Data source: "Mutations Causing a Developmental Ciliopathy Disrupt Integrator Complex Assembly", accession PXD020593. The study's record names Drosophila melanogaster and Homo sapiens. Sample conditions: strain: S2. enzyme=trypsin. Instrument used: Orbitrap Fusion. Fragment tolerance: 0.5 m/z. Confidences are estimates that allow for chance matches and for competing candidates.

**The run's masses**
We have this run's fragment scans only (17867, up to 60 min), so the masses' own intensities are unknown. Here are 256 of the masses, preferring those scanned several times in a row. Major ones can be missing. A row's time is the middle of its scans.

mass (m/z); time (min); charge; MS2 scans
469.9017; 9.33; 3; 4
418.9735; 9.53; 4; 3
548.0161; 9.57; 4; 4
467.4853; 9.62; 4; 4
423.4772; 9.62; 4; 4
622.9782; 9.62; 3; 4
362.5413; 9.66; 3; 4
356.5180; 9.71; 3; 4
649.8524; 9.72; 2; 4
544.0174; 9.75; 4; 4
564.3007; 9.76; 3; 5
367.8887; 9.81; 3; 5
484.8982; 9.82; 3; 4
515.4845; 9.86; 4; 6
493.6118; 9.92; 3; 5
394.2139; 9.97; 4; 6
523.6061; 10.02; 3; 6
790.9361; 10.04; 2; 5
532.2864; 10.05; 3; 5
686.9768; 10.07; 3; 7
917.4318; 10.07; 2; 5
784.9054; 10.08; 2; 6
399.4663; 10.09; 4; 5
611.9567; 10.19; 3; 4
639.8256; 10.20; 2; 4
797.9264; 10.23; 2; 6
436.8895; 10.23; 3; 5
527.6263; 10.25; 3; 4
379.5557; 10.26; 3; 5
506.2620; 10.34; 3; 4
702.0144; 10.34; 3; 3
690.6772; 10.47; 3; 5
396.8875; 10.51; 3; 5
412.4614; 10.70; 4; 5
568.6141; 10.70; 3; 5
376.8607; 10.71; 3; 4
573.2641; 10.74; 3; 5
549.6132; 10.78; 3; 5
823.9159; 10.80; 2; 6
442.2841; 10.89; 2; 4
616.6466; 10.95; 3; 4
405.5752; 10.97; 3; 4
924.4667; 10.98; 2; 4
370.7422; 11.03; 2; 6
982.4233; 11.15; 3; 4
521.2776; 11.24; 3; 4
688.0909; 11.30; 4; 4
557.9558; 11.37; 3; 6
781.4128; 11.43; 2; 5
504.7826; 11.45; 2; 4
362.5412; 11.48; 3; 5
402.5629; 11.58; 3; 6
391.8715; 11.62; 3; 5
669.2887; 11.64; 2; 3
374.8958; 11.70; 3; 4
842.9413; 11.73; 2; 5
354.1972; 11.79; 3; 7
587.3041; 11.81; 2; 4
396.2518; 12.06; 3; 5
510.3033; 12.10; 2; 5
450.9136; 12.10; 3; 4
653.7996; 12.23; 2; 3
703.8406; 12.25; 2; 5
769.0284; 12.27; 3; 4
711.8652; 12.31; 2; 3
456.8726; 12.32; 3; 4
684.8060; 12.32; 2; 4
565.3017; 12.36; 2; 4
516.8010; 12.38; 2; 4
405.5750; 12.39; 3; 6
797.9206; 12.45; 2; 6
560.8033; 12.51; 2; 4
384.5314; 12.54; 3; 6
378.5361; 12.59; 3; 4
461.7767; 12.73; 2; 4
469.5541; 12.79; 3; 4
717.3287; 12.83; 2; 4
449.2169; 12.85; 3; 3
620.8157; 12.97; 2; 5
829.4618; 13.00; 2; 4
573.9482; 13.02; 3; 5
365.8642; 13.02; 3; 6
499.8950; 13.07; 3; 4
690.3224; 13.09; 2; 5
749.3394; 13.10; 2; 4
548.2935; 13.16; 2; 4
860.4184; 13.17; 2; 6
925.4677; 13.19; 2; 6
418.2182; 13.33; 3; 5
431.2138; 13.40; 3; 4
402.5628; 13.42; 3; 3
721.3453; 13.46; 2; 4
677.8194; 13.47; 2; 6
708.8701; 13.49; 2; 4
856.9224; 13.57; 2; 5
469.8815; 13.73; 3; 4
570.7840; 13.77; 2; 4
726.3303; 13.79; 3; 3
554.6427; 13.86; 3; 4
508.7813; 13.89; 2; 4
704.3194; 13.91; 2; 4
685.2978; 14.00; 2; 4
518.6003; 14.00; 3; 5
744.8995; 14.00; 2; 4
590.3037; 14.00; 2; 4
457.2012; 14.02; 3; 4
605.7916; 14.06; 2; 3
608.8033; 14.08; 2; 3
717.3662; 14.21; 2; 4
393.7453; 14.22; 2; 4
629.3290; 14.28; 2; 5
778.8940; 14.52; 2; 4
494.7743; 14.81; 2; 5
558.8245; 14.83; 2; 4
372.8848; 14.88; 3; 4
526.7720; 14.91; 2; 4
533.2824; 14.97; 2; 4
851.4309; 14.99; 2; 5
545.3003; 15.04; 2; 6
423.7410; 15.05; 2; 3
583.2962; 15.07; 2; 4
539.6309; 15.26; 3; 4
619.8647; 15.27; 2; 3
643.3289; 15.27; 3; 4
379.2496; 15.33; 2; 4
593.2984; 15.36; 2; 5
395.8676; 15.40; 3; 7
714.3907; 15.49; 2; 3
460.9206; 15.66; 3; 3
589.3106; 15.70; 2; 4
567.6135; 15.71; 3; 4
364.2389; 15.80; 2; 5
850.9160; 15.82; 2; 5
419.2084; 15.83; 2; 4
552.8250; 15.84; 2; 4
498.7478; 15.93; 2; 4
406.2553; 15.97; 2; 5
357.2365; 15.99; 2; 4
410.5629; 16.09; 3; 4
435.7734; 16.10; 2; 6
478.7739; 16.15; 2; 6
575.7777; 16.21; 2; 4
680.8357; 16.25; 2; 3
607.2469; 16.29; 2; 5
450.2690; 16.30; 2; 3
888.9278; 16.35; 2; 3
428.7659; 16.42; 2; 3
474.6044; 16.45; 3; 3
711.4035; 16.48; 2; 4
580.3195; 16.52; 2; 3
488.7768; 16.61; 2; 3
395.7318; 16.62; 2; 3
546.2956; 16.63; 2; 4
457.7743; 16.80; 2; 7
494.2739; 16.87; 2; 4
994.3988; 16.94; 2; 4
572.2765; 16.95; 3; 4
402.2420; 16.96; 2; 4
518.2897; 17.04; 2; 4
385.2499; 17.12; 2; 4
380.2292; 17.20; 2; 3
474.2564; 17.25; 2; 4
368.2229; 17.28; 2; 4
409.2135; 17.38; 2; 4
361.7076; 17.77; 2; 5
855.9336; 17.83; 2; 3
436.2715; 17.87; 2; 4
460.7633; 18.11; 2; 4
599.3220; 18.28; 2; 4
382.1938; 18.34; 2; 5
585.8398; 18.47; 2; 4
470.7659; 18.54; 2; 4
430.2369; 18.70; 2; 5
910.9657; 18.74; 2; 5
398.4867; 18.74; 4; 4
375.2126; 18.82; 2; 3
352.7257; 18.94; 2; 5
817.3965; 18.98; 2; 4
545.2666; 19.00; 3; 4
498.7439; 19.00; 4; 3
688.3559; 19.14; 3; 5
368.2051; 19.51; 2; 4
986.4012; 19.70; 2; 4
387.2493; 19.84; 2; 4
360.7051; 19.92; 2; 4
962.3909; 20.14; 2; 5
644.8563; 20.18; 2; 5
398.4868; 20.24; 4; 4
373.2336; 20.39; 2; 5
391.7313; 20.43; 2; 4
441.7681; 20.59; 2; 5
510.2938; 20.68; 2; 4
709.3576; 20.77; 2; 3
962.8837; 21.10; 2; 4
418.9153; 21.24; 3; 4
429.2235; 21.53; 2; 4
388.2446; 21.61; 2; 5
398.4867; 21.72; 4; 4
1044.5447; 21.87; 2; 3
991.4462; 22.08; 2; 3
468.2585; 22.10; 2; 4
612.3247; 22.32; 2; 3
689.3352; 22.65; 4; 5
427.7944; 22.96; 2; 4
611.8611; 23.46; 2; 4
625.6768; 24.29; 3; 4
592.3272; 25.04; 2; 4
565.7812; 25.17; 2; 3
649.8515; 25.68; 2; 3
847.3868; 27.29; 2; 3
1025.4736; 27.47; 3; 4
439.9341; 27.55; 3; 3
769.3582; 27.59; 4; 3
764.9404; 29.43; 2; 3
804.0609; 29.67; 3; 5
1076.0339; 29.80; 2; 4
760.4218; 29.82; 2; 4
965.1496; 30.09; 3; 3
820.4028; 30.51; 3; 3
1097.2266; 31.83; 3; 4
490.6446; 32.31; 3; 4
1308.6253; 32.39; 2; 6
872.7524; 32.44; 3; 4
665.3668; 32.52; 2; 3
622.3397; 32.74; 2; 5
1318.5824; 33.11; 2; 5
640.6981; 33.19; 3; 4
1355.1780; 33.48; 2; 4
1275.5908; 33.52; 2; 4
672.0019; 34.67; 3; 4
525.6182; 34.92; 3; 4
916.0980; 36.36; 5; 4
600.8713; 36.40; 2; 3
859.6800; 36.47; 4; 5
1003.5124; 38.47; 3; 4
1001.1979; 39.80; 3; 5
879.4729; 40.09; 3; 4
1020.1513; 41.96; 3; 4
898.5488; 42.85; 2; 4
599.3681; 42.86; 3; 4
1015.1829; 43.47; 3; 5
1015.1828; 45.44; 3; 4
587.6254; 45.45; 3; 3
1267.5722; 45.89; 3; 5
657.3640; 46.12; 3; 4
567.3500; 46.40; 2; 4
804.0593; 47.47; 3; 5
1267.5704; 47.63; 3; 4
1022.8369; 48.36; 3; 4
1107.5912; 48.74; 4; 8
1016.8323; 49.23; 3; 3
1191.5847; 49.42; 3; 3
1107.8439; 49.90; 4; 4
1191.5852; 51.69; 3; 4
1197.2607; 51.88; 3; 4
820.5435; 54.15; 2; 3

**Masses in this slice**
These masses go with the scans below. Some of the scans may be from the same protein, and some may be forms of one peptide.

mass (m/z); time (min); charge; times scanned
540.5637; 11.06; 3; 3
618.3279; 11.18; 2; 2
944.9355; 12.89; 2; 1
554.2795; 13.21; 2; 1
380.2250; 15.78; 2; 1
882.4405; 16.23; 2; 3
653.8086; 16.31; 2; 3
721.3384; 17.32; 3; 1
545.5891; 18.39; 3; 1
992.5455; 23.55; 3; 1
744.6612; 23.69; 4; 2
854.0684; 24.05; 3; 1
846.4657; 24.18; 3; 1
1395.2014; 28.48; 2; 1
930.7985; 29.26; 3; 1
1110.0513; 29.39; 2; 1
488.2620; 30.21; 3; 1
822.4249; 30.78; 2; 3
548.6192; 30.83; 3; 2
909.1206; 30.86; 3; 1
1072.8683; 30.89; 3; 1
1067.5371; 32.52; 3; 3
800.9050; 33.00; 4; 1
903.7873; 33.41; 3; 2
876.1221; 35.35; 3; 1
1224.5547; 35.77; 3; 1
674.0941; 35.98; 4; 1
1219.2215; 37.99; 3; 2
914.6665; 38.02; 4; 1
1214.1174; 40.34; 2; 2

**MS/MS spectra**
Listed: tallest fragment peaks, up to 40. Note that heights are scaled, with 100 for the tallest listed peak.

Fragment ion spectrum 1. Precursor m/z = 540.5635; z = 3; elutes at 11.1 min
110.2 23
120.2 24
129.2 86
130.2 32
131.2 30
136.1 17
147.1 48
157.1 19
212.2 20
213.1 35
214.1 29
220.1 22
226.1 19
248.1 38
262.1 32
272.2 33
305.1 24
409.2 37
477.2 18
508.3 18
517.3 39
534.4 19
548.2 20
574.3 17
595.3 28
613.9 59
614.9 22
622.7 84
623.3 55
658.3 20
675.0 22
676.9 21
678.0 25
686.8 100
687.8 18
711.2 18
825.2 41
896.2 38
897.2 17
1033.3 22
Hits:
  SC[+57.0215]GAPNHATEADFDK - 0.99
Source protein: Cytokine-like nuclear factor N-PAC (Ndf, Q8T079)
Assignments: 110.2 (Imm-H); 120.2 (Imm-F); 129.2 (y1-H2O); 147.1 (y1); 220.1 (a2); 248.1 (b2); 262.1 (y2); 305.1 (b3); 409.2 (y3); 508.3 (y9-H2O++); 517.3 (y9++); 574.3 (y10++); 595.3 (y5); 622.7 (y11++); 658.3 (y12++); 678.0 (y13-H2O++); 686.8 (y13++); 896.2 (y8 or b9)

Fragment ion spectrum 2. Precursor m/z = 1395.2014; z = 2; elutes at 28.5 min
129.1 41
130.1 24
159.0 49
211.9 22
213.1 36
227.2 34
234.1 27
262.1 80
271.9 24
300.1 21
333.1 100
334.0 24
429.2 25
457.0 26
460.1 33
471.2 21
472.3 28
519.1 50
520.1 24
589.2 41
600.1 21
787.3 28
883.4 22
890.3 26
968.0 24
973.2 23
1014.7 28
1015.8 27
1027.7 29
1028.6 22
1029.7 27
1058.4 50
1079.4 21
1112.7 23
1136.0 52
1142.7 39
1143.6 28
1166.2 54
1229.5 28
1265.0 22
Hits:
  NFAWIEENNIKPFEGPWKEELAK - 0.90
Source protein: Cytokine-like nuclear factor N-PAC (Ndf, Q8T079)
Assignments: 159.0 (Imm-W); 234.1 (a2); 262.1 (b2); 333.1 (b3); 460.1 (y4); 519.1 (b4); 589.2 (y5); 890.3 (b7); 1079.4 (y18++); 1136.0 (y19++); 1229.5 (y20++); 1265.0 (y21++)

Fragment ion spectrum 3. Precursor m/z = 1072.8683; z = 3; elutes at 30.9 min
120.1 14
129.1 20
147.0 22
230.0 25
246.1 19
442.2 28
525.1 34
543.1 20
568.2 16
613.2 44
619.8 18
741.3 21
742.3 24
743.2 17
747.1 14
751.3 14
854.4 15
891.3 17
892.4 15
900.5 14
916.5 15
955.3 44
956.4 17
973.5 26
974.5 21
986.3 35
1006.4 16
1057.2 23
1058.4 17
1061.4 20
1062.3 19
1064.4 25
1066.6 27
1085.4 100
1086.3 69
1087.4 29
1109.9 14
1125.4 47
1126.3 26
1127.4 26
Hits:
  SNTLADRDIVPSEQTFGFLGLGM[+15.9949]M[+15.9949]GSTIVK - 0.90
Source protein: Cytokine-like nuclear factor N-PAC (Ndf, Q8T079)
Assignments: 120.1 (Imm-F); 147.0 (y1); 246.1 (y2); 442.2 (y4-H2O); 543.1 (b10++); 619.8 (y12++); 751.3 (y7); 916.5 (b17++); 955.3 (y9); 956.4 (y9 isotope); 986.3 (b9); 1085.4 (b10); 1086.3 (b10 isotope); 1125.4 (y11); 1126.3 (y11 isotope)

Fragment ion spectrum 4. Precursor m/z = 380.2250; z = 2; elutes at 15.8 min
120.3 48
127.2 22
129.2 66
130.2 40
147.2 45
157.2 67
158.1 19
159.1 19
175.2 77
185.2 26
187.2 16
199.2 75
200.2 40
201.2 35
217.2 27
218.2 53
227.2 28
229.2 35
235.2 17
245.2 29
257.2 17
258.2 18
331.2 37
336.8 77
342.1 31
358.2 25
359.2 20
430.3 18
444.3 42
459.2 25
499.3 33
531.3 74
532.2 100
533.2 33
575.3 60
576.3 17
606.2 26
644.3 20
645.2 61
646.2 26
Hits:
  SPMLLAK - 0.99
Source protein: Cytokine-like nuclear factor N-PAC (Ndf, Q8T079)
Assignments: 147.2 (y1); 157.2 (a2); 185.2 (b2); 218.2 (y2); 331.2 (y3); 336.8 (y6++); 444.3 (y4); 575.3 (y5); 576.3 (y5 isotope)

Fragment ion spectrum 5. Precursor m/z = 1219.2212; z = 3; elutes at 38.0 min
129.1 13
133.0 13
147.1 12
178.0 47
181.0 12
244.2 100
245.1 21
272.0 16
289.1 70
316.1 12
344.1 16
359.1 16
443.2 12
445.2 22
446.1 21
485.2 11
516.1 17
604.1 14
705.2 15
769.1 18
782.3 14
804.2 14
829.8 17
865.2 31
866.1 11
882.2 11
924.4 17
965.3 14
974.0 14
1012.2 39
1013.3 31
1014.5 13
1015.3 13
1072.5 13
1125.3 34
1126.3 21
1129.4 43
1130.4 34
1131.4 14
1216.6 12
Hits:
  C[+57.0215]QPFAEAGAEVKDTPMDVVEAADVIFC[+57.0215]C[+57.0215]VSDPK - 0.90
Source protein: Cytokine-like nuclear factor N-PAC (Ndf, Q8T079)
Assignments: 129.1 (y1-H2O); 133.0 (a1); 147.1 (y1); 244.2 (y2); 272.0 (b2-NH3); 289.1 (b2); 359.1 (y3); 446.1 (y4); 516.1 (b4-NH3); 604.1 (b5); 705.2 (y6); 804.2 (b7); 865.2 (y7); 866.1 (y7 isotope); 924.4 (b17++); 974.0 (b18++); 1012.2 (y8); 1013.3 (y8 isotope); 1125.3 (y9); 1126.3 (y9 isotope); 1216.6 (b23++)

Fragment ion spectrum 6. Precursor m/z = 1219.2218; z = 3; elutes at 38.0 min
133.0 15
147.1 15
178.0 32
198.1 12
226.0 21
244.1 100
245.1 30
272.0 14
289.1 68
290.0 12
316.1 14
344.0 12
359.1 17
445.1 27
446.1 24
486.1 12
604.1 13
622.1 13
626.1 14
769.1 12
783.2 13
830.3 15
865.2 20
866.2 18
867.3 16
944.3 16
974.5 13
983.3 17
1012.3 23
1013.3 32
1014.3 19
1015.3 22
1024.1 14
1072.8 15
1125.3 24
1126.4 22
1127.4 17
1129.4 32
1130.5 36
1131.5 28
The same precursor as scan 5 and at about the same time. The peaks in common include that scan's b2, b5, y1, y2, y3, y7, y8 and y9.
Hits:
  C[+57.0215]QPFAEAGAEVKDTPMDVVEAADVIFC[+57.0215]C[+57.0215]VSDPK - 0.90
Source protein: Cytokine-like nuclear factor N-PAC (Ndf, Q8T079)
Assignments: 133.0 (a1); 147.1 (y1); 226.0 (y2-H2O); 244.1 (y2); 272.0 (b2-NH3); 289.1 (b2); 359.1 (y3); 604.1 (b5); 865.2 (y7); 1012.3 (y8); 1125.3 (y9)

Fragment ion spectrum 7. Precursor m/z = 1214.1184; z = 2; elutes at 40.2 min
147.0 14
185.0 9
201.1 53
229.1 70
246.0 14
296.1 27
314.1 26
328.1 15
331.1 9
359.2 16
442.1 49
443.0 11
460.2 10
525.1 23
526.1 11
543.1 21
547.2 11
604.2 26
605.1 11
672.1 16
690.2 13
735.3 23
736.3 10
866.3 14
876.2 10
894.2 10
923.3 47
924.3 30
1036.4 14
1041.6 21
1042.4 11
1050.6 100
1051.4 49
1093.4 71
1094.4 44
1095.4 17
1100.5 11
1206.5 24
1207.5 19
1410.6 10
Hits:
  DIVPSEQTFGFLGLGMMGSTIVK - 0.99
Source protein: Cytokine-like nuclear factor N-PAC (Ndf, Q8T079)
Assignments: 147.0 (y1); 201.1 (a2); 229.1 (b2); 246.0 (y2); 328.1 (b3); 359.2 (y3); 460.2 (y4); 547.2 (y5); 604.2 (y6); 605.1 (y6 isotope); 735.3 (y7); 736.3 (y7 isotope); 866.3 (y8); 923.3 (y9); 924.3 (y9 isotope); 1036.4 (y10); 1041.6 (y20-H2O++); 1050.6 (y20++); 1093.4 (y11); 1094.4 (y11 isotope); 1100.5 (y21++); 1206.5 (y12); 1207.5 (y12 isotope); 1410.6 (y14)

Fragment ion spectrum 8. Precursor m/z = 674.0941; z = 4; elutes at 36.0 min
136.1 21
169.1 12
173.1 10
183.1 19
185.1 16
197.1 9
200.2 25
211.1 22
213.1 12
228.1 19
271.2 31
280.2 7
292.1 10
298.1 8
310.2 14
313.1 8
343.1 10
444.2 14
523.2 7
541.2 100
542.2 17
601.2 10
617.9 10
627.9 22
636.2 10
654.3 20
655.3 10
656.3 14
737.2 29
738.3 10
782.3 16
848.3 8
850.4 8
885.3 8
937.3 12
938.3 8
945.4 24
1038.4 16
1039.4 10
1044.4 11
Hits:
  LVLNMAENLDQSMPVTSITNEVFK - 0.90
Source protein: Cytokine-like nuclear factor N-PAC (Ndf, Q8T079)
Assignments: 185.1 (a2); 197.1 (y3++); 213.1 (b2); 298.1 (a3); 617.9 (y11++); 636.2 (y5); 737.2 (y6); 738.3 (y6 isotope); 848.3 (y15++); 850.4 (y7); 885.3 (b8); 937.3 (y8); 938.3 (y8 isotope); 1038.4 (y9); 1039.4 (y9 isotope)

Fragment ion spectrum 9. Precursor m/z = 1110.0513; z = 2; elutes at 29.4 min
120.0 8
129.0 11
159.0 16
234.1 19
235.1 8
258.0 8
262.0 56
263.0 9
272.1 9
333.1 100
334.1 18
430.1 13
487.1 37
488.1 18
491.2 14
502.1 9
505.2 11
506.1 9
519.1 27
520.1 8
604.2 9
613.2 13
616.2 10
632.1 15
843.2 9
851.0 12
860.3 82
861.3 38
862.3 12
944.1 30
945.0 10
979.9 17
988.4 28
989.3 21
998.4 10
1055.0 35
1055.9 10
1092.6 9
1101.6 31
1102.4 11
Against scan 2, the neutral mass is about 570.30 Da lighter. The peaks in common include that scan's b2 and b4. Moved by the same mass, divided by the ion's charge: scan 2's y19++ to 851.0 (y14++ here), y21++ to 979.9 (y16++ here).
Hits:
  NFAWIEENNIKPFEGPWK - 0.99
Source protein: Cytokine-like nuclear factor N-PAC (Ndf, Q8T079)
Assignments: 120.0 (Imm-F); 129.0 (y1-H2O); 159.0 (Imm-W); 234.1 (a2); 262.0 (b2); 333.1 (y2 or b3); 430.1 (y3); 487.1 (y4); 491.2 (a4); 502.1 (b4-NH3); 519.1 (b4); 520.1 (b4 isotope); 604.2 (a5); 616.2 (y5); 632.1 (b5); 843.2 (y7-NH3); 851.0 (y14++); 860.3 (y7); 861.3 (y7 isotope); 944.1 (y15++ or b16++); 979.9 (y16++); 988.4 (y8); 989.3 (y8 isotope)

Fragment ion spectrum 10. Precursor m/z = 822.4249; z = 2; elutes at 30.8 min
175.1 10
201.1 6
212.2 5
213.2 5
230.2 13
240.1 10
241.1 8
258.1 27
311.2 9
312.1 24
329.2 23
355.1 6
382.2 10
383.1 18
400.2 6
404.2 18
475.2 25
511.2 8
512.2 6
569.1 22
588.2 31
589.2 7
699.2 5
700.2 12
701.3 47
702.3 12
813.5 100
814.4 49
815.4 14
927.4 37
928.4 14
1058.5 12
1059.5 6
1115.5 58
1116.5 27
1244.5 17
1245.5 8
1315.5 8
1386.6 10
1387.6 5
Hits:
  QEAAEGMLIILAGGDR - 0.99
Source protein: Cytokine-like nuclear factor N-PAC (Ndf, Q8T079)
Assignments: 175.1 (y1); 230.2 (a2); 240.1 (b2-H2O); 258.1 (b2); 311.2 (b3-H2O); 312.1 (b3-NH3); 329.2 (b3); 382.2 (b4-H2O); 383.1 (b4-NH3); 400.2 (b4); 404.2 (y4); 475.2 (y5); 511.2 (b5-H2O); 569.1 (b6-NH3); 588.2 (y6); 589.2 (y6 isotope); 699.2 (b7-H2O); 700.2 (b7-NH3); 701.3 (y7); 702.3 (y7 isotope); 813.5 (p-H2O++); 927.4 (y9); 928.4 (y9 isotope); 1058.5 (y10); 1059.5 (y10 isotope); 1115.5 (y11); 1116.5 (y11 isotope); 1244.5 (y12); 1245.5 (y12 isotope); 1315.5 (y13); 1386.6 (y14); 1387.6 (y14 isotope)

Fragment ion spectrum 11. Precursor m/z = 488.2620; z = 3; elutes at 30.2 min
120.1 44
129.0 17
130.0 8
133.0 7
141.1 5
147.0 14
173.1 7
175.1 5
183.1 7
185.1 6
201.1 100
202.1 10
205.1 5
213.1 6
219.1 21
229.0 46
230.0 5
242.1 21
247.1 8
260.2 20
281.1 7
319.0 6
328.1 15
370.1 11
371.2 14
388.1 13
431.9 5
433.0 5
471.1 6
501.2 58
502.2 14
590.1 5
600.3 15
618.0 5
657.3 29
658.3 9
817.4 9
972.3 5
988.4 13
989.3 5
Hits:
  DLVFGNC[+57.0215]GVLQLK - 0.99
Source protein: Cytokine-like nuclear factor N-PAC (Ndf, Q8T079)
Assignments: 120.1 (Imm-F); 129.0 (y1-H2O); 147.0 (y1); 201.1 (a2); 229.0 (b2); 242.1 (y2-H2O); 260.2 (y2); 328.1 (b3); 370.1 (y3-H2O); 371.2 (y3-NH3); 388.1 (y3); 501.2 (y4); 502.2 (y4 isotope); 600.3 (y5); 657.3 (y6); 658.3 (y6 isotope); 817.4 (y7); 988.4 (y9); 989.3 (y9 isotope)

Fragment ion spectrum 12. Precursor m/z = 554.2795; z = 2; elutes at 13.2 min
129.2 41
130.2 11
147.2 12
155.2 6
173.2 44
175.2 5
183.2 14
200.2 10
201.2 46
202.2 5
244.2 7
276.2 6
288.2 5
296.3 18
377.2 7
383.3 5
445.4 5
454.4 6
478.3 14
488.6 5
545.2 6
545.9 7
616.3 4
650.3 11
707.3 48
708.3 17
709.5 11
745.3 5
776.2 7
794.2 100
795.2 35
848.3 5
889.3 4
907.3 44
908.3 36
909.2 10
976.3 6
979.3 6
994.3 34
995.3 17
Hits:
  LSLSGGDTTEK - 0.99
Source protein: Cytokine-like nuclear factor N-PAC (Ndf, Q8T079)
Assignments: 129.2 (y1-H2O); 147.2 (y1); 173.2 (a2); 183.2 (b2-H2O); 201.2 (b2); 276.2 (y2); 288.2 (y5-H2O++); 296.3 (b3-H2O); 377.2 (y3); 383.3 (b4-H2O); 445.4 (y9-H2O++); 454.4 (y9++); 478.3 (y4); 545.2 (p-H2O++); 650.3 (y6); 707.3 (y7); 708.3 (y7 isotope); 776.2 (y8-H2O); 794.2 (y8); 795.2 (y8 isotope); 889.3 (y9-H2O); 907.3 (y9); 976.3 (y10-H2O); 994.3 (y10); 995.3 (y10 isotope)

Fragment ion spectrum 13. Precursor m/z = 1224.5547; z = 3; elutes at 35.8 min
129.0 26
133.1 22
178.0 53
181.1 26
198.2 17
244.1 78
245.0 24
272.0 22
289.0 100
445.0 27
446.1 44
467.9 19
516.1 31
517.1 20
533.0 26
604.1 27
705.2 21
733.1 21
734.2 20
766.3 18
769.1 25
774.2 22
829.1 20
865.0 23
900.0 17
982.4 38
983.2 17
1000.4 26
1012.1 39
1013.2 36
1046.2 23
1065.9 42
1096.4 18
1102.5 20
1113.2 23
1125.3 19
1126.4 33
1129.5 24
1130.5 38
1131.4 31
Against scan 6, this peptide measures about 16.00 Da heavier. The peaks in common include that scan's b2, b5, y2, y8 and y9.
Hits:
  C[+57.0215]QPFAEAGAEVKDTPM[+15.9949]DVVEAADVIFC[+57.0215]C[+57.0215]VSDPK - 0.90
Source protein: Cytokine-like nuclear factor N-PAC (Ndf, Q8T079)
Assignments: 129.0 (y1-H2O); 244.1 (y2); 272.0 (b2-NH3); 289.0 (b2); 446.1 (y4); 516.1 (b4-NH3); 533.0 (b4); 604.1 (b5); 705.2 (y6); 733.1 (b6); 865.0 (y7 or y23-H2O+++); 982.4 (b18++); 1012.1 (y8); 1096.4 (b20++ or y30+++); 1125.3 (y9)

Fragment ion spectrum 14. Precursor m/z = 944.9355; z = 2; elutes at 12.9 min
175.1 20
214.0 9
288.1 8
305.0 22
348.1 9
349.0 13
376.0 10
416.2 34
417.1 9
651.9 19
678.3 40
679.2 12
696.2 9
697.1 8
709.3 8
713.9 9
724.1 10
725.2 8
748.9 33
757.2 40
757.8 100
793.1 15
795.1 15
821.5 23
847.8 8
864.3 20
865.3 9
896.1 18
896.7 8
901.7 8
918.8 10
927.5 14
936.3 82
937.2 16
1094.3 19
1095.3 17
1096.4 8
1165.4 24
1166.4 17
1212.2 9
Relative to scan 1, this peptide measures about 269.19 Da heavier. The peaks in common include that scan's b3. Moved by the same mass, divided by the ion's charge: scan 1's y1 to 416.2 (y3 here), y3 to 678.3 (y5 here), y5 to 864.3 (y7 here), y9++ to 651.9 (y11++ here), y10++ to 709.3 (y12++ here).
Hits:
  SC[+57.0215]GAPNHATEADFDKIR - 0.99
Source protein: Cytokine-like nuclear factor N-PAC (Ndf, Q8T079)
Assignments: 175.1 (y1); 288.1 (y2); 305.0 (b3); 348.1 (a4); 376.0 (b4); 416.2 (y3); 417.1 (y3 isotope); 651.9 (y11++); 678.3 (y5); 679.2 (y5 isotope); 696.2 (a7); 709.3 (y12++); 724.1 (b7); 757.8 (y13++); 793.1 (y6 or y14++); 795.1 (b8); 821.5 (y15++); 864.3 (y7); 865.3 (y7 isotope); 896.1 (b9); 901.7 (y16++); 1094.3 (y9); 1095.3 (y9 isotope); 1165.4 (y10); 1166.4 (y10 isotope)

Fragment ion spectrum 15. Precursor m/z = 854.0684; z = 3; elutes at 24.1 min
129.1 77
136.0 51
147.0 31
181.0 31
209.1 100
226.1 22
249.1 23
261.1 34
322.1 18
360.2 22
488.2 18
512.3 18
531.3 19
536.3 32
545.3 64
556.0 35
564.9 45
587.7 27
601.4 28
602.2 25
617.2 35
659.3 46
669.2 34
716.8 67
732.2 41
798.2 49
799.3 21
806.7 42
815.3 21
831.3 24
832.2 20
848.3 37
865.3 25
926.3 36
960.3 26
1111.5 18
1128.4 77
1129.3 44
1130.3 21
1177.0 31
Hits:
  HAMTDIEKYIDDPAEVDEQVNK - 0.99
Source protein: Cytokine-like nuclear factor N-PAC (Ndf, Q8T079)
Assignments: 136.0 (Imm-Y); 147.0 (y1); 181.0 (a2); 209.1 (b2); 261.1 (y2); 360.2 (y3); 488.2 (y4); 545.3 (b9++); 556.0 (b5); 564.9 (y10++); 617.2 (y5); 659.3 (b11++); 669.2 (b6); 716.8 (b12++); 732.2 (y6); 798.2 (b7); 799.3 (b7 isotope); 831.3 (y7); 848.3 (p-H2O+++); 865.3 (b15++); 926.3 (b8); 960.3 (y8); 1111.5 (y19++ or y10-NH3); 1128.4 (y10); 1129.3 (y10 isotope); 1177.0 (y20++)

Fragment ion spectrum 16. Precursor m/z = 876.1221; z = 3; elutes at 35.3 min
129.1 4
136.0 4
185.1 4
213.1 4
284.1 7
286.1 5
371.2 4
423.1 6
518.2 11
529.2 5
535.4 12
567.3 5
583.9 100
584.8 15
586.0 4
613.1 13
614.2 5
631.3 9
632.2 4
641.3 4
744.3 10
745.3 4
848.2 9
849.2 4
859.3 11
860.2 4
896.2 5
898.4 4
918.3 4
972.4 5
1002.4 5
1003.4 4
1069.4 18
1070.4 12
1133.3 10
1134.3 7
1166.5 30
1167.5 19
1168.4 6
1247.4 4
Hits:
  MKGFTPWPGMIVDPPLDLLSQQR - 0.99
Source protein: Cytokine-like nuclear factor N-PAC (Ndf, Q8T079)
Assignments: 518.2 (y4); 535.4 (y9++); 567.3 (b10++); 583.9 (y10++); 613.1 (y5-H2O); 631.3 (y5); 641.3 (y11++); 744.3 (y6); 745.3 (y6 isotope); 848.2 (b7); 849.2 (b7 isotope); 859.3 (y7); 860.2 (y7 isotope); 972.4 (y8); 1002.4 (b9); 1003.4 (b9 isotope); 1069.4 (y9); 1070.4 (y9 isotope); 1133.3 (b10); 1134.3 (b10 isotope); 1166.5 (y10); 1167.5 (y10 isotope)

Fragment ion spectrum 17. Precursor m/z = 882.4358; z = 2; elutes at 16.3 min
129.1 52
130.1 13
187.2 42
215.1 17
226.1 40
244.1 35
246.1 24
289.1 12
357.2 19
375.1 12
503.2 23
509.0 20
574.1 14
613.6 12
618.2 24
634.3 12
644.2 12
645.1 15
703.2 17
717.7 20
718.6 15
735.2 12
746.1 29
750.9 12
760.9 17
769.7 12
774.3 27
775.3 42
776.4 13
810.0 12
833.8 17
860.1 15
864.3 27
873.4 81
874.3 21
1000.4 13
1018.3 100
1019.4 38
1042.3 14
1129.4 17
Hits:
  TIDKC[+57.0215]QPFAEAGAEVK - 0.99
Source protein: Cytokine-like nuclear factor N-PAC (Ndf, Q8T079)
Assignments: 129.1 (y1-H2O); 187.2 (a2); 215.1 (b2); 246.1 (y2); 357.2 (y3-H2O); 375.1 (y3); 503.2 (y5); 574.1 (y6 or y11++); 618.2 (b5); 703.2 (y7); 774.3 (y8); 775.3 (y14++); 873.4 (p-H2O++); 1000.4 (y10-H2O); 1018.3 (y10); 1019.4 (y10 isotope); 1129.4 (y11-NH3)

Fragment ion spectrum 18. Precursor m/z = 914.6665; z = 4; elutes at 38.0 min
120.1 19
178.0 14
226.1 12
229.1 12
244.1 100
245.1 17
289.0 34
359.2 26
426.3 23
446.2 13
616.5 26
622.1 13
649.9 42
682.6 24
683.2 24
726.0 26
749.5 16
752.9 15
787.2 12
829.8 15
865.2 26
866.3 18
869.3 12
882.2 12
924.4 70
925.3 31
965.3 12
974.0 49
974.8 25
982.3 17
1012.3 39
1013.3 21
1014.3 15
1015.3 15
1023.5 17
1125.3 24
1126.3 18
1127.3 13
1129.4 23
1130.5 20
Same neutral mass as scan 5, at another charge and at about the same time. Shared peaks include that scan's b17++, b18++, y2, y3, y4, y7, y8 and y9.
Hits:
  C[+57.0215]QPFAEAGAEVKDTPMDVVEAADVIFC[+57.0215]C[+57.0215]VSDPK - 0.90
Source protein: Cytokine-like nuclear factor N-PAC (Ndf, Q8T079)
Assignments: 120.1 (Imm-F); 226.1 (y2-H2O); 244.1 (y2); 289.0 (b2); 359.2 (y3); 446.2 (y4); 752.9 (b14++); 787.2 (b7-NH3); 865.2 (y7); 866.3 (y7 isotope); 924.4 (b17++); 974.0 (b18++); 1012.3 (y8); 1013.3 (y8 isotope); 1023.5 (b19++); 1125.3 (y9); 1126.3 (y9 isotope)

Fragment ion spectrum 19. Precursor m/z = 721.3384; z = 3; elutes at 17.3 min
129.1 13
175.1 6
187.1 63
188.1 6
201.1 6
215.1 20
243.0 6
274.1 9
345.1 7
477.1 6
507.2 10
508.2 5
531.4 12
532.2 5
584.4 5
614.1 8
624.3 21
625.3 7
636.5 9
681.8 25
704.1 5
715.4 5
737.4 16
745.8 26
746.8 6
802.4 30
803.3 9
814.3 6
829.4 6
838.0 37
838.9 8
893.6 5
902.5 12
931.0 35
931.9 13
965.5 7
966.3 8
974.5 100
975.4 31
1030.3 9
Hits:
  DVSGEALQDADEASSTPTGRR - 0.99
Source protein: Cytokine-like nuclear factor N-PAC (Ndf, Q8T079)
Assignments: 175.1 (y1); 187.1 (a2); 215.1 (b2); 274.1 (a3); 531.4 (y10++); 624.3 (y12++); 681.8 (y13++); 715.4 (p-H2O+++); 745.8 (y14++); 802.4 (y15++); 838.0 (y16++); 893.6 (y17-H2O++); 902.5 (y17++); 931.0 (y18++); 965.5 (y19-H2O++); 974.5 (y19++)

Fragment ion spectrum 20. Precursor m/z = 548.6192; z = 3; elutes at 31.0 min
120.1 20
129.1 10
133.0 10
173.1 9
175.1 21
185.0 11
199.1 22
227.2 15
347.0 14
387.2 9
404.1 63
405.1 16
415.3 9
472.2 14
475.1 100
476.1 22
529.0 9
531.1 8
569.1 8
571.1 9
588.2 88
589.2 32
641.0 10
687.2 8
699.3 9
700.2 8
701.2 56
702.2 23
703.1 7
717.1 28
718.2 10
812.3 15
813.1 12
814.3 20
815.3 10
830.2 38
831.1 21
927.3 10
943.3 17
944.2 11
The same neutral mass as scan 10, at another charge and at about the same time. Shared peaks include that scan's y1, y4, y5, y6, y7 and y9.
Hits:
  QEAAEGMLIILAGGDR - 0.99
Source protein: Cytokine-like nuclear factor N-PAC (Ndf, Q8T079)
Assignments: 175.1 (y1); 347.0 (y3); 404.1 (y4); 405.1 (y4 isotope); 472.2 (b9++); 475.1 (y5); 476.1 (y5 isotope); 569.1 (b6-NH3); 571.1 (y6-NH3); 588.2 (y6); 589.2 (y6 isotope); 701.2 (y7); 702.2 (y7 isotope); 717.1 (b7); 718.2 (b7 isotope); 812.3 (b8-H2O); 814.3 (y8); 815.3 (y8 isotope); 830.2 (b8); 831.1 (b8 isotope); 927.3 (y9); 943.3 (b9); 944.2 (b9 isotope)

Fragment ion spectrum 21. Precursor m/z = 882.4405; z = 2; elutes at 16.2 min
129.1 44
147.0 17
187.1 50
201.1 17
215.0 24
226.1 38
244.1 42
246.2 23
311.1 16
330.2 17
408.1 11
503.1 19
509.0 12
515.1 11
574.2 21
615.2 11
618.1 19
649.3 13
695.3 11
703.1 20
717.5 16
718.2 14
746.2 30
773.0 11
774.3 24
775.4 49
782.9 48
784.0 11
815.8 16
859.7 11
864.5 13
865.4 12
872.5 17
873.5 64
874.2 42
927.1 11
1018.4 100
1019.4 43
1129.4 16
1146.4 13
Same precursor as scan 17 and at about the same time. The peaks in common include that scan's b2, b5, y2, y5, y7, y8, y10 and y14++.
Hits:
  TIDKC[+57.0215]QPFAEAGAEVK - 0.90
Source protein: Cytokine-like nuclear factor N-PAC (Ndf, Q8T079)
Assignments: 129.1 (y1-H2O); 147.0 (y1); 187.1 (a2); 215.0 (b2); 246.2 (y2); 330.2 (b3); 503.1 (y5); 574.2 (y6); 618.1 (b5); 695.3 (b13++); 703.1 (y7); 718.2 (a6); 746.2 (b6); 774.3 (y8); 775.4 (y14++); 873.5 (p-H2O++); 874.2 (p-NH3++); 1018.4 (y10); 1019.4 (y10 isotope); 1129.4 (y11-NH3); 1146.4 (y11)

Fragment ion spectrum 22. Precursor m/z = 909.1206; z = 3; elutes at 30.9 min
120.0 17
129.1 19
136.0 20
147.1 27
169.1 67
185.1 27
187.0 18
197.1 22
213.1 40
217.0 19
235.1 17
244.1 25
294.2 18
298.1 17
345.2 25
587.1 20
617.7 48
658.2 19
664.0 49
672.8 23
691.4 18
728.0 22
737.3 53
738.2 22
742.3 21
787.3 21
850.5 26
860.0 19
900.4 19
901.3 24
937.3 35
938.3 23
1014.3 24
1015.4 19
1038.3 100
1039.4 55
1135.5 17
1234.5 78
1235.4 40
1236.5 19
Compared with scan 8, the neutral mass is about 31.99 Da heavier. The peaks in common include that scan's b2, y3++, y6, y7, y8, y9 and y11++.
Hits:
  LVLNM[+15.9949]AENLDQSM[+15.9949]PVTSITNEVFK - 0.99
Source protein: Cytokine-like nuclear factor N-PAC (Ndf, Q8T079)
Assignments: 120.0 (Imm-F); 129.1 (y1-H2O); 147.1 (y1); 185.1 (a2); 197.1 (y3++); 213.1 (b2); 294.2 (y2); 298.1 (a3); 587.1 (b5); 617.7 (y11++); 658.2 (b6); 664.0 (b12-H2O++); 672.8 (b12++); 691.4 (y12++); 737.3 (y6); 738.2 (y6 isotope); 787.3 (b7); 850.5 (y7); 901.3 (b8); 937.3 (y8); 1014.3 (b9); 1015.4 (b9 isotope); 1038.3 (y9); 1039.4 (y9 isotope); 1234.5 (y11); 1235.4 (y11 isotope)

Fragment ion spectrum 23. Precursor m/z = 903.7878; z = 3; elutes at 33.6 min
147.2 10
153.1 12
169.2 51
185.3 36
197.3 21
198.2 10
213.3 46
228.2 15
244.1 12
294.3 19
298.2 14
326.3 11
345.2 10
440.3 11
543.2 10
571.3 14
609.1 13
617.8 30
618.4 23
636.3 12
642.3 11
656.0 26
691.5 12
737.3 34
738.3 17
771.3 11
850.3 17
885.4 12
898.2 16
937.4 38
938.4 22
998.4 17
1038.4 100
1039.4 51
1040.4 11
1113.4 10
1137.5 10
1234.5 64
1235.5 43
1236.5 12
Relative to scan 22, this peptide measures about 16.00 Da lighter. Shared peaks include that scan's y3++, y6, y7, y8, y9, y11, y11++ and y12++. Moved by the same mass: that scan's b5 to 571.3, b6 to 642.3, b7 to 771.3, b8 to 885.4, b9 to 998.4.
Hits:
  LVLNMAENLDQSM[+15.9949]PVTSITNEVFK - 0.99
Source protein: Cytokine-like nuclear factor N-PAC (Ndf, Q8T079)
Assignments: 147.2 (y1); 185.3 (a2); 197.3 (y3++); 213.3 (b2); 294.3 (y2); 298.2 (a3); 326.3 (b3); 440.3 (b4); 543.2 (a5); 571.3 (b5); 617.8 (y11++); 636.3 (y5); 642.3 (b6); 656.0 (b12-H2O++); 691.5 (y12++); 737.3 (y6); 771.3 (b7); 850.3 (y7); 885.4 (b8); 937.4 (y8); 938.4 (y8 isotope); 998.4 (b9); 1038.4 (y9); 1039.4 (y9 isotope); 1113.4 (b10); 1137.5 (y10); 1234.5 (y11); 1235.5 (y11 isotope)

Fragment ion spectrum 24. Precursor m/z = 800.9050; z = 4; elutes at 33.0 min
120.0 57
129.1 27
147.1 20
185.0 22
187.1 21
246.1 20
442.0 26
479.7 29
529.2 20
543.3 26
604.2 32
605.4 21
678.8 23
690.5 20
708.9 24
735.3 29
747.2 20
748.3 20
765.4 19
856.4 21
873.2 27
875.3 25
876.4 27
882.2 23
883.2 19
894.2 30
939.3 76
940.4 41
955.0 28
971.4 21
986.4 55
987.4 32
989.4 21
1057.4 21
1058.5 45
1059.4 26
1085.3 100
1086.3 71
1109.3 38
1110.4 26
Relative to scan 3, the neutral mass is about 15.99 Da lighter. Shared peaks include that scan's b9, b10, b10++, y1 and y2. Shifted by that mass: that scan's y7 to 735.3, y9 to 939.3, y11 to 1109.3.
Hits:
  SNTLADRDIVPSEQTFGFLGLGM[+15.9949]MGSTIVK - 0.65
  SNTLADRDIVPSEQTFGFLGLGMM[+15.9949]GSTIVK - 0.20
Same sequence; the site is what is uncertain.
Source protein: Cytokine-like nuclear factor N-PAC (Ndf, Q8T079)
Assignments (first sequence): 120.0 (Imm-F); 147.1 (y1); 246.1 (y2); 529.2 (y5-H2O); 543.3 (b10++); 604.2 (y6); 735.3 (y7); 873.2 (b8); 882.2 (y8); 939.3 (y9); 940.4 (y9 isotope); 986.4 (b9); 987.4 (b9 isotope); 1057.4 (a10); 1058.5 (y20++); 1085.3 (b10); 1086.3 (b10 isotope); 1109.3 (y11); 1110.4 (y11 isotope)

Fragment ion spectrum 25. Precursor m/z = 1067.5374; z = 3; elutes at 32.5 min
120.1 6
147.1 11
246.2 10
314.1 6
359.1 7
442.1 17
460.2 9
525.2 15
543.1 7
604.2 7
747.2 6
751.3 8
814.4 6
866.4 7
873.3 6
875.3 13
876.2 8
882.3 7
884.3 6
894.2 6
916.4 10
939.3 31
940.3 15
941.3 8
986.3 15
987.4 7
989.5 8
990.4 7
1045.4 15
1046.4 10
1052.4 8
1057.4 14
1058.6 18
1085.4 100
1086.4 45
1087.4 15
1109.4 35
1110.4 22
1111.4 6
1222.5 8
Compared with scan 3, the neutral mass is about 15.99 Da lighter. Recurring here: scan 3's b9, b10, b10++, b17++, y1, y2 and y7. Shifted by that mass: scan 3's y9 to 939.3, y11 to 1109.4.
Hits:
  SNTLADRDIVPSEQTFGFLGLGMM[+15.9949]GSTIVK - 0.80
  SNTLADRDIVPSEQTFGFLGLGM[+15.9949]MGSTIVK - 0.20
Same sequence; the site is what is uncertain.
Source protein: Cytokine-like nuclear factor N-PAC (Ndf, Q8T079)
Assignments (first sequence): 120.1 (Imm-F); 147.1 (y1); 246.2 (y2); 359.1 (y3); 442.1 (y4-H2O or y8++); 460.2 (y4); 543.1 (b10++); 604.2 (y6); 751.3 (y7); 814.4 (b15++); 873.3 (b8); 882.3 (y8); 916.4 (b17++); 939.3 (y9); 940.3 (y9 isotope); 986.3 (b9); 987.4 (b9 isotope); 1052.4 (y10); 1057.4 (a10); 1058.6 (y20++); 1085.4 (b10); 1086.4 (b10 isotope); 1109.4 (y11); 1110.4 (y11 isotope); 1222.5 (y12)

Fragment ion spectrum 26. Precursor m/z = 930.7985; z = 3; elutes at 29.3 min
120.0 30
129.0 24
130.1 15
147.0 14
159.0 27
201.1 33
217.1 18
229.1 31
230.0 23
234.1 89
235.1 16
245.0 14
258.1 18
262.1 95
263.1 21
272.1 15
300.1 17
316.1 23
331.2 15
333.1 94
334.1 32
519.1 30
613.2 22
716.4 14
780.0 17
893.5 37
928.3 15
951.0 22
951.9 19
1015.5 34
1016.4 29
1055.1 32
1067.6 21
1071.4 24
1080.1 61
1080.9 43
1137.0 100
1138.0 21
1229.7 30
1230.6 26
Compared with scan 2, this peptide measures about 0.99 Da heavier. Recurring here: scan 2's b2, b3, b4 and y20++.
Hits:
  NFAWIEEN[+0.9840]NIKPFEGPWKEELAK - 0.70
  NFAWIEENN[+0.9840]IKPFEGPWKEELAK - 0.10
Same sequence; the site is what is uncertain.
Source protein: Cytokine-like nuclear factor N-PAC (Ndf, Q8T079)
Assignments (first sequence): 120.0 (Imm-F); 129.0 (y1-H2O); 147.0 (y1); 159.0 (Imm-W); 201.1 (y2-NH3); 234.1 (a2); 245.0 (b2-NH3); 262.1 (b2); 316.1 (b3-NH3); 331.2 (y3); 333.1 (b3); 519.1 (b4); 780.0 (y13++); 893.5 (y15++); 951.0 (y16++); 1015.5 (y17++); 1071.4 (y18-NH3++ or y18-H2O++); 1080.1 (y18++); 1137.0 (y19++); 1229.7 (y20++)

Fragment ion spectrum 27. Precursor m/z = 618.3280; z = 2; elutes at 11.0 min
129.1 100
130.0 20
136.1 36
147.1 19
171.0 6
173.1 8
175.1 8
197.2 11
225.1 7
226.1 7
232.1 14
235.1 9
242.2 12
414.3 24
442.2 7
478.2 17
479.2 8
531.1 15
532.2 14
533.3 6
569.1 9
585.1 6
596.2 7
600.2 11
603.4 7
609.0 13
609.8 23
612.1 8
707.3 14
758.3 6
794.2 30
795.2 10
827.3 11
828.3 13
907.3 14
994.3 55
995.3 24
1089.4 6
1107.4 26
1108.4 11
Against scan 12, the neutral mass is about 128.10 Da heavier. The peaks in common include that scan's y1, y4, y7, y8, y9 and y10.
Hits:
  KLSLSGGDTTEK - 0.99
Source protein: Cytokine-like nuclear factor N-PAC (Ndf, Q8T079)
Assignments: 129.1 (y1-H2O); 147.1 (y1); 225.1 (b2-NH3); 242.2 (b2); 414.3 (a4); 442.2 (b4); 478.2 (y4); 609.0 (p-H2O++); 707.3 (y7); 758.3 (b8); 794.2 (y8); 795.2 (y8 isotope); 907.3 (y9); 994.3 (y10); 995.3 (y10 isotope); 1107.4 (y11); 1108.4 (y11 isotope)

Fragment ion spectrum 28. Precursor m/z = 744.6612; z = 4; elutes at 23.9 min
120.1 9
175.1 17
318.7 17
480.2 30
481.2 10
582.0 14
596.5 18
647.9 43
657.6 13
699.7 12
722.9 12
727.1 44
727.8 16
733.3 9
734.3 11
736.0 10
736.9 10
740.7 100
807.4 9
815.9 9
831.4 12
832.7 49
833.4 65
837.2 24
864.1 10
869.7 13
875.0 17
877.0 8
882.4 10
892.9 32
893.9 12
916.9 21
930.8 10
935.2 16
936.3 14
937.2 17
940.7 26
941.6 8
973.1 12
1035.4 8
Hits:
  RAPNAIALLDRPVVTRPEAQVIDMSSR - 0.90
Source protein: Cytokine-like nuclear factor N-PAC (Ndf, Q8T079)
Assignments: 175.1 (y1); 480.2 (y4); 481.2 (y4 isotope); 596.5 (b11++); 647.9 (y17+++); 657.6 (b18+++); 807.4 (y7 or b8); 892.9 (y16++); 916.9 (y25+++); 940.7 (y26+++); 1035.4 (b10)

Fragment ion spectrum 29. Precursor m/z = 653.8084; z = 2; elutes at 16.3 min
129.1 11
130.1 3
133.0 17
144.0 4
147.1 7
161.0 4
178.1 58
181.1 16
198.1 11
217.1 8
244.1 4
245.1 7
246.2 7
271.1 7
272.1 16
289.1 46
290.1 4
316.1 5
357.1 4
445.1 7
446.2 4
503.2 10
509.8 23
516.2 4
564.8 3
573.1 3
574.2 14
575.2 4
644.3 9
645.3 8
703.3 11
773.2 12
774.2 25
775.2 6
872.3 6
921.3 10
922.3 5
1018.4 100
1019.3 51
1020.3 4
Compared with scan 17, the neutral mass is about 457.25 Da lighter. The peaks in common include that scan's y2, y5, y7, y8 and y10.
Hits:
  C[+57.0215]QPFAEAGAEVK - 0.99
Source protein: Cytokine-like nuclear factor N-PAC (Ndf, Q8T079)
Assignments: 129.1 (y1-H2O); 133.0 (a1); 147.1 (y1); 246.2 (y2); 271.1 (b2-H2O); 272.1 (b2-NH3); 289.1 (b2); 357.1 (y3-H2O); 446.2 (y4); 503.2 (y5); 509.8 (y10++); 516.2 (b4-NH3); 564.8 (y11-H2O++); 574.2 (y6); 575.2 (y6 isotope); 703.3 (y7); 774.2 (y8); 775.2 (y8 isotope); 921.3 (y9); 922.3 (y9 isotope); 1018.4 (y10); 1019.3 (y10 isotope)

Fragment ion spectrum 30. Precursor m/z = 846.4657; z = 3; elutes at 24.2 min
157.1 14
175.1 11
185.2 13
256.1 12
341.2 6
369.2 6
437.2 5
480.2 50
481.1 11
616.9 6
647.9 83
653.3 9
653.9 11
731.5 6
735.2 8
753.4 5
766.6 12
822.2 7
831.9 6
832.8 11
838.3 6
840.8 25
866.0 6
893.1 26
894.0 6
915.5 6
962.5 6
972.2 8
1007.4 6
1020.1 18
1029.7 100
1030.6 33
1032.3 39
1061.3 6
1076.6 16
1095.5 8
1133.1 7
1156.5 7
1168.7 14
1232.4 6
Compared with scan 28, the neutral mass is about 438.24 Da lighter. Recurring here: scan 28's y1, y4, y16++ and y17+++.
Hits:
  AIALLDRPVVTRPEAQVIDMSSR - 0.99
Source protein: Cytokine-like nuclear factor N-PAC (Ndf, Q8T079)
Assignments: 157.1 (a2 or y1-H2O); 175.1 (y1); 185.2 (b2); 256.1 (b3); 341.2 (a4); 369.2 (b4); 480.2 (y4); 481.1 (y4 isotope); 616.9 (y11++); 647.9 (y17+++); 653.3 (b12++); 753.4 (b7); 766.6 (b14++); 840.8 (p-H2O+++); 866.0 (b16++); 893.1 (y16++); 915.5 (b17++); 972.2 (b18++); 1029.7 (b19++); 1232.4 (y11)

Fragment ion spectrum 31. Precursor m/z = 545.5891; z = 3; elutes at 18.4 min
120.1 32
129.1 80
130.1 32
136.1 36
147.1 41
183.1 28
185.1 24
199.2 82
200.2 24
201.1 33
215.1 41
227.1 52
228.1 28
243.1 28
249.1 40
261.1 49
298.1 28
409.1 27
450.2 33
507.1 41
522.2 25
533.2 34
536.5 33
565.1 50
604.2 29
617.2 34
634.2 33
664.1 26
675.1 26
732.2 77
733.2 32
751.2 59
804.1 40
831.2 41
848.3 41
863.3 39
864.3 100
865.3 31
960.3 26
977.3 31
Compared with scan 15, the neutral mass is about 925.44 Da lighter. Recurring here: scan 15's y1, y2, y5, y6, y7 and y8.
Hits:
  YIDDPAEVDEQVNK - 0.99
Source protein: Cytokine-like nuclear factor N-PAC (Ndf, Q8T079)
Assignments: 136.1 (Imm-Y); 147.1 (y1); 243.1 (y2-H2O); 249.1 (a2); 261.1 (y2); 507.1 (b4); 565.1 (y10++ or b10-H2O++); 604.2 (b5); 617.2 (y5); 675.1 (b6); 732.2 (y6); 733.2 (y6 isotope); 831.2 (y7); 960.3 (y8)

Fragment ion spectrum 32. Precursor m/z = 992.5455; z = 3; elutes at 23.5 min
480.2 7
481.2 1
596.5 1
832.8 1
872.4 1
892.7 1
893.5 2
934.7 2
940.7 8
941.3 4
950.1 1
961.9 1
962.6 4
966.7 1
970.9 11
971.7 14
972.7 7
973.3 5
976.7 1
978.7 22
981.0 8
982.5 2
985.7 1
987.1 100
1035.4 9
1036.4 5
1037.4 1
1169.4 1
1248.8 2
Same neutral mass as scan 28, in a different charge state and at about the same time. Recurring here: scan 28's b10, y4 and y26+++.
Hits:
  RAPNAIALLDRPVVTRPEAQVIDMSSR - 0.60
Source protein: Cytokine-like nuclear factor N-PAC (Ndf, Q8T079), if the peptide is right
Assignments: 480.2 (y4); 481.2 (y4 isotope); 940.7 (y26+++); 970.9 (y17++); 1035.4 (b10); 1036.4 (b10 isotope); 1248.8 (b23++)

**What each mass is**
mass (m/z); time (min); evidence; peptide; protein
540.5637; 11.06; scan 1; SC[+57.0215]GAPNHATEADFDK; Ndf
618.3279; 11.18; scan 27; KLSLSGGDTTEK; Ndf
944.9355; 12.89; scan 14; SC[+57.0215]GAPNHATEADFDKIR; Ndf
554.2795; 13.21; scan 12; LSLSGGDTTEK; Ndf
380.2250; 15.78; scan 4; SPMLLAK; Ndf
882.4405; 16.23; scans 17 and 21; TIDKC[+57.0215]QPFAEAGAEVK; Ndf
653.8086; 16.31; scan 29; C[+57.0215]QPFAEAGAEVK; Ndf
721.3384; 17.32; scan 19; DVSGEALQDADEASSTPTGRR; Ndf
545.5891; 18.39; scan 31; YIDDPAEVDEQVNK; Ndf
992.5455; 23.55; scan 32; RAPNAIALLDRPVVTRPEAQVIDMSSR (uncertain); Ndf, if the peptide is right
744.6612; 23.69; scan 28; RAPNAIALLDRPVVTRPEAQVIDMSSR; Ndf
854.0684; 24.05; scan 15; HAMTDIEKYIDDPAEVDEQVNK; Ndf
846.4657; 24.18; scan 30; AIALLDRPVVTRPEAQVIDMSSR; Ndf
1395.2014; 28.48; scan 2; NFAWIEENNIKPFEGPWKEELAK; Ndf
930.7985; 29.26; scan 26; NFAWIEEN[+0.9840]NIKPFEGPWKEELAK (site uncertain); Ndf
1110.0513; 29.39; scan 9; NFAWIEENNIKPFEGPWK; Ndf
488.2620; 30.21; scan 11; DLVFGNC[+57.0215]GVLQLK; Ndf
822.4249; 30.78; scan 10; QEAAEGMLIILAGGDR; Ndf
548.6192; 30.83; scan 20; QEAAEGMLIILAGGDR; Ndf
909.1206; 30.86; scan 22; LVLNM[+15.9949]AENLDQSM[+15.9949]PVTSITNEVFK; Ndf
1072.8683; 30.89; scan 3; SNTLADRDIVPSEQTFGFLGLGM[+15.9949]M[+15.9949]GSTIVK; Ndf
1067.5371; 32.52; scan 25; SNTLADRDIVPSEQTFGFLGLGMM[+15.9949]GSTIVK (site uncertain); Ndf
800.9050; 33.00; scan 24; SNTLADRDIVPSEQTFGFLGLGM[+15.9949]MGSTIVK (site uncertain); Ndf
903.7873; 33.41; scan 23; LVLNMAENLDQSM[+15.9949]PVTSITNEVFK; Ndf
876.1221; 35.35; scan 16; MKGFTPWPGMIVDPPLDLLSQQR; Ndf
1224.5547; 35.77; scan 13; C[+57.0215]QPFAEAGAEVKDTPM[+15.9949]DVVEAADVIFC[+57.0215]C[+57.0215]VSDPK; Ndf
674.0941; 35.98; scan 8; LVLNMAENLDQSMPVTSITNEVFK; Ndf
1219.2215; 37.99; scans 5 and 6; C[+57.0215]QPFAEAGAEVKDTPMDVVEAADVIFC[+57.0215]C[+57.0215]VSDPK; Ndf
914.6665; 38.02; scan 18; C[+57.0215]QPFAEAGAEVKDTPMDVVEAADVIFC[+57.0215]C[+57.0215]VSDPK; Ndf
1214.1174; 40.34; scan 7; DIVPSEQTFGFLGLGMMGSTIVK; Ndf

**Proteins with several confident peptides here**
- Scans 1, 2, 3, 4, 5, 6, 7, 8, 9, 10, 11, 12, 13, 14, 15, 16, 17, 18, 19, 20, 21, 22, 23, 24, 25, 26, 27, 28, 29, 30 and 31: 21 peptides of Cytokine-like nuclear factor N-PAC (Ndf, Q8T079). These scans cover residues 6-17, 30-52, 66-88, 97-135, 241-261, 276-332, 347-383, 387-399, 441-456, 528-534 and 558-581 of its 602 residues. Scan 32 may belong here too.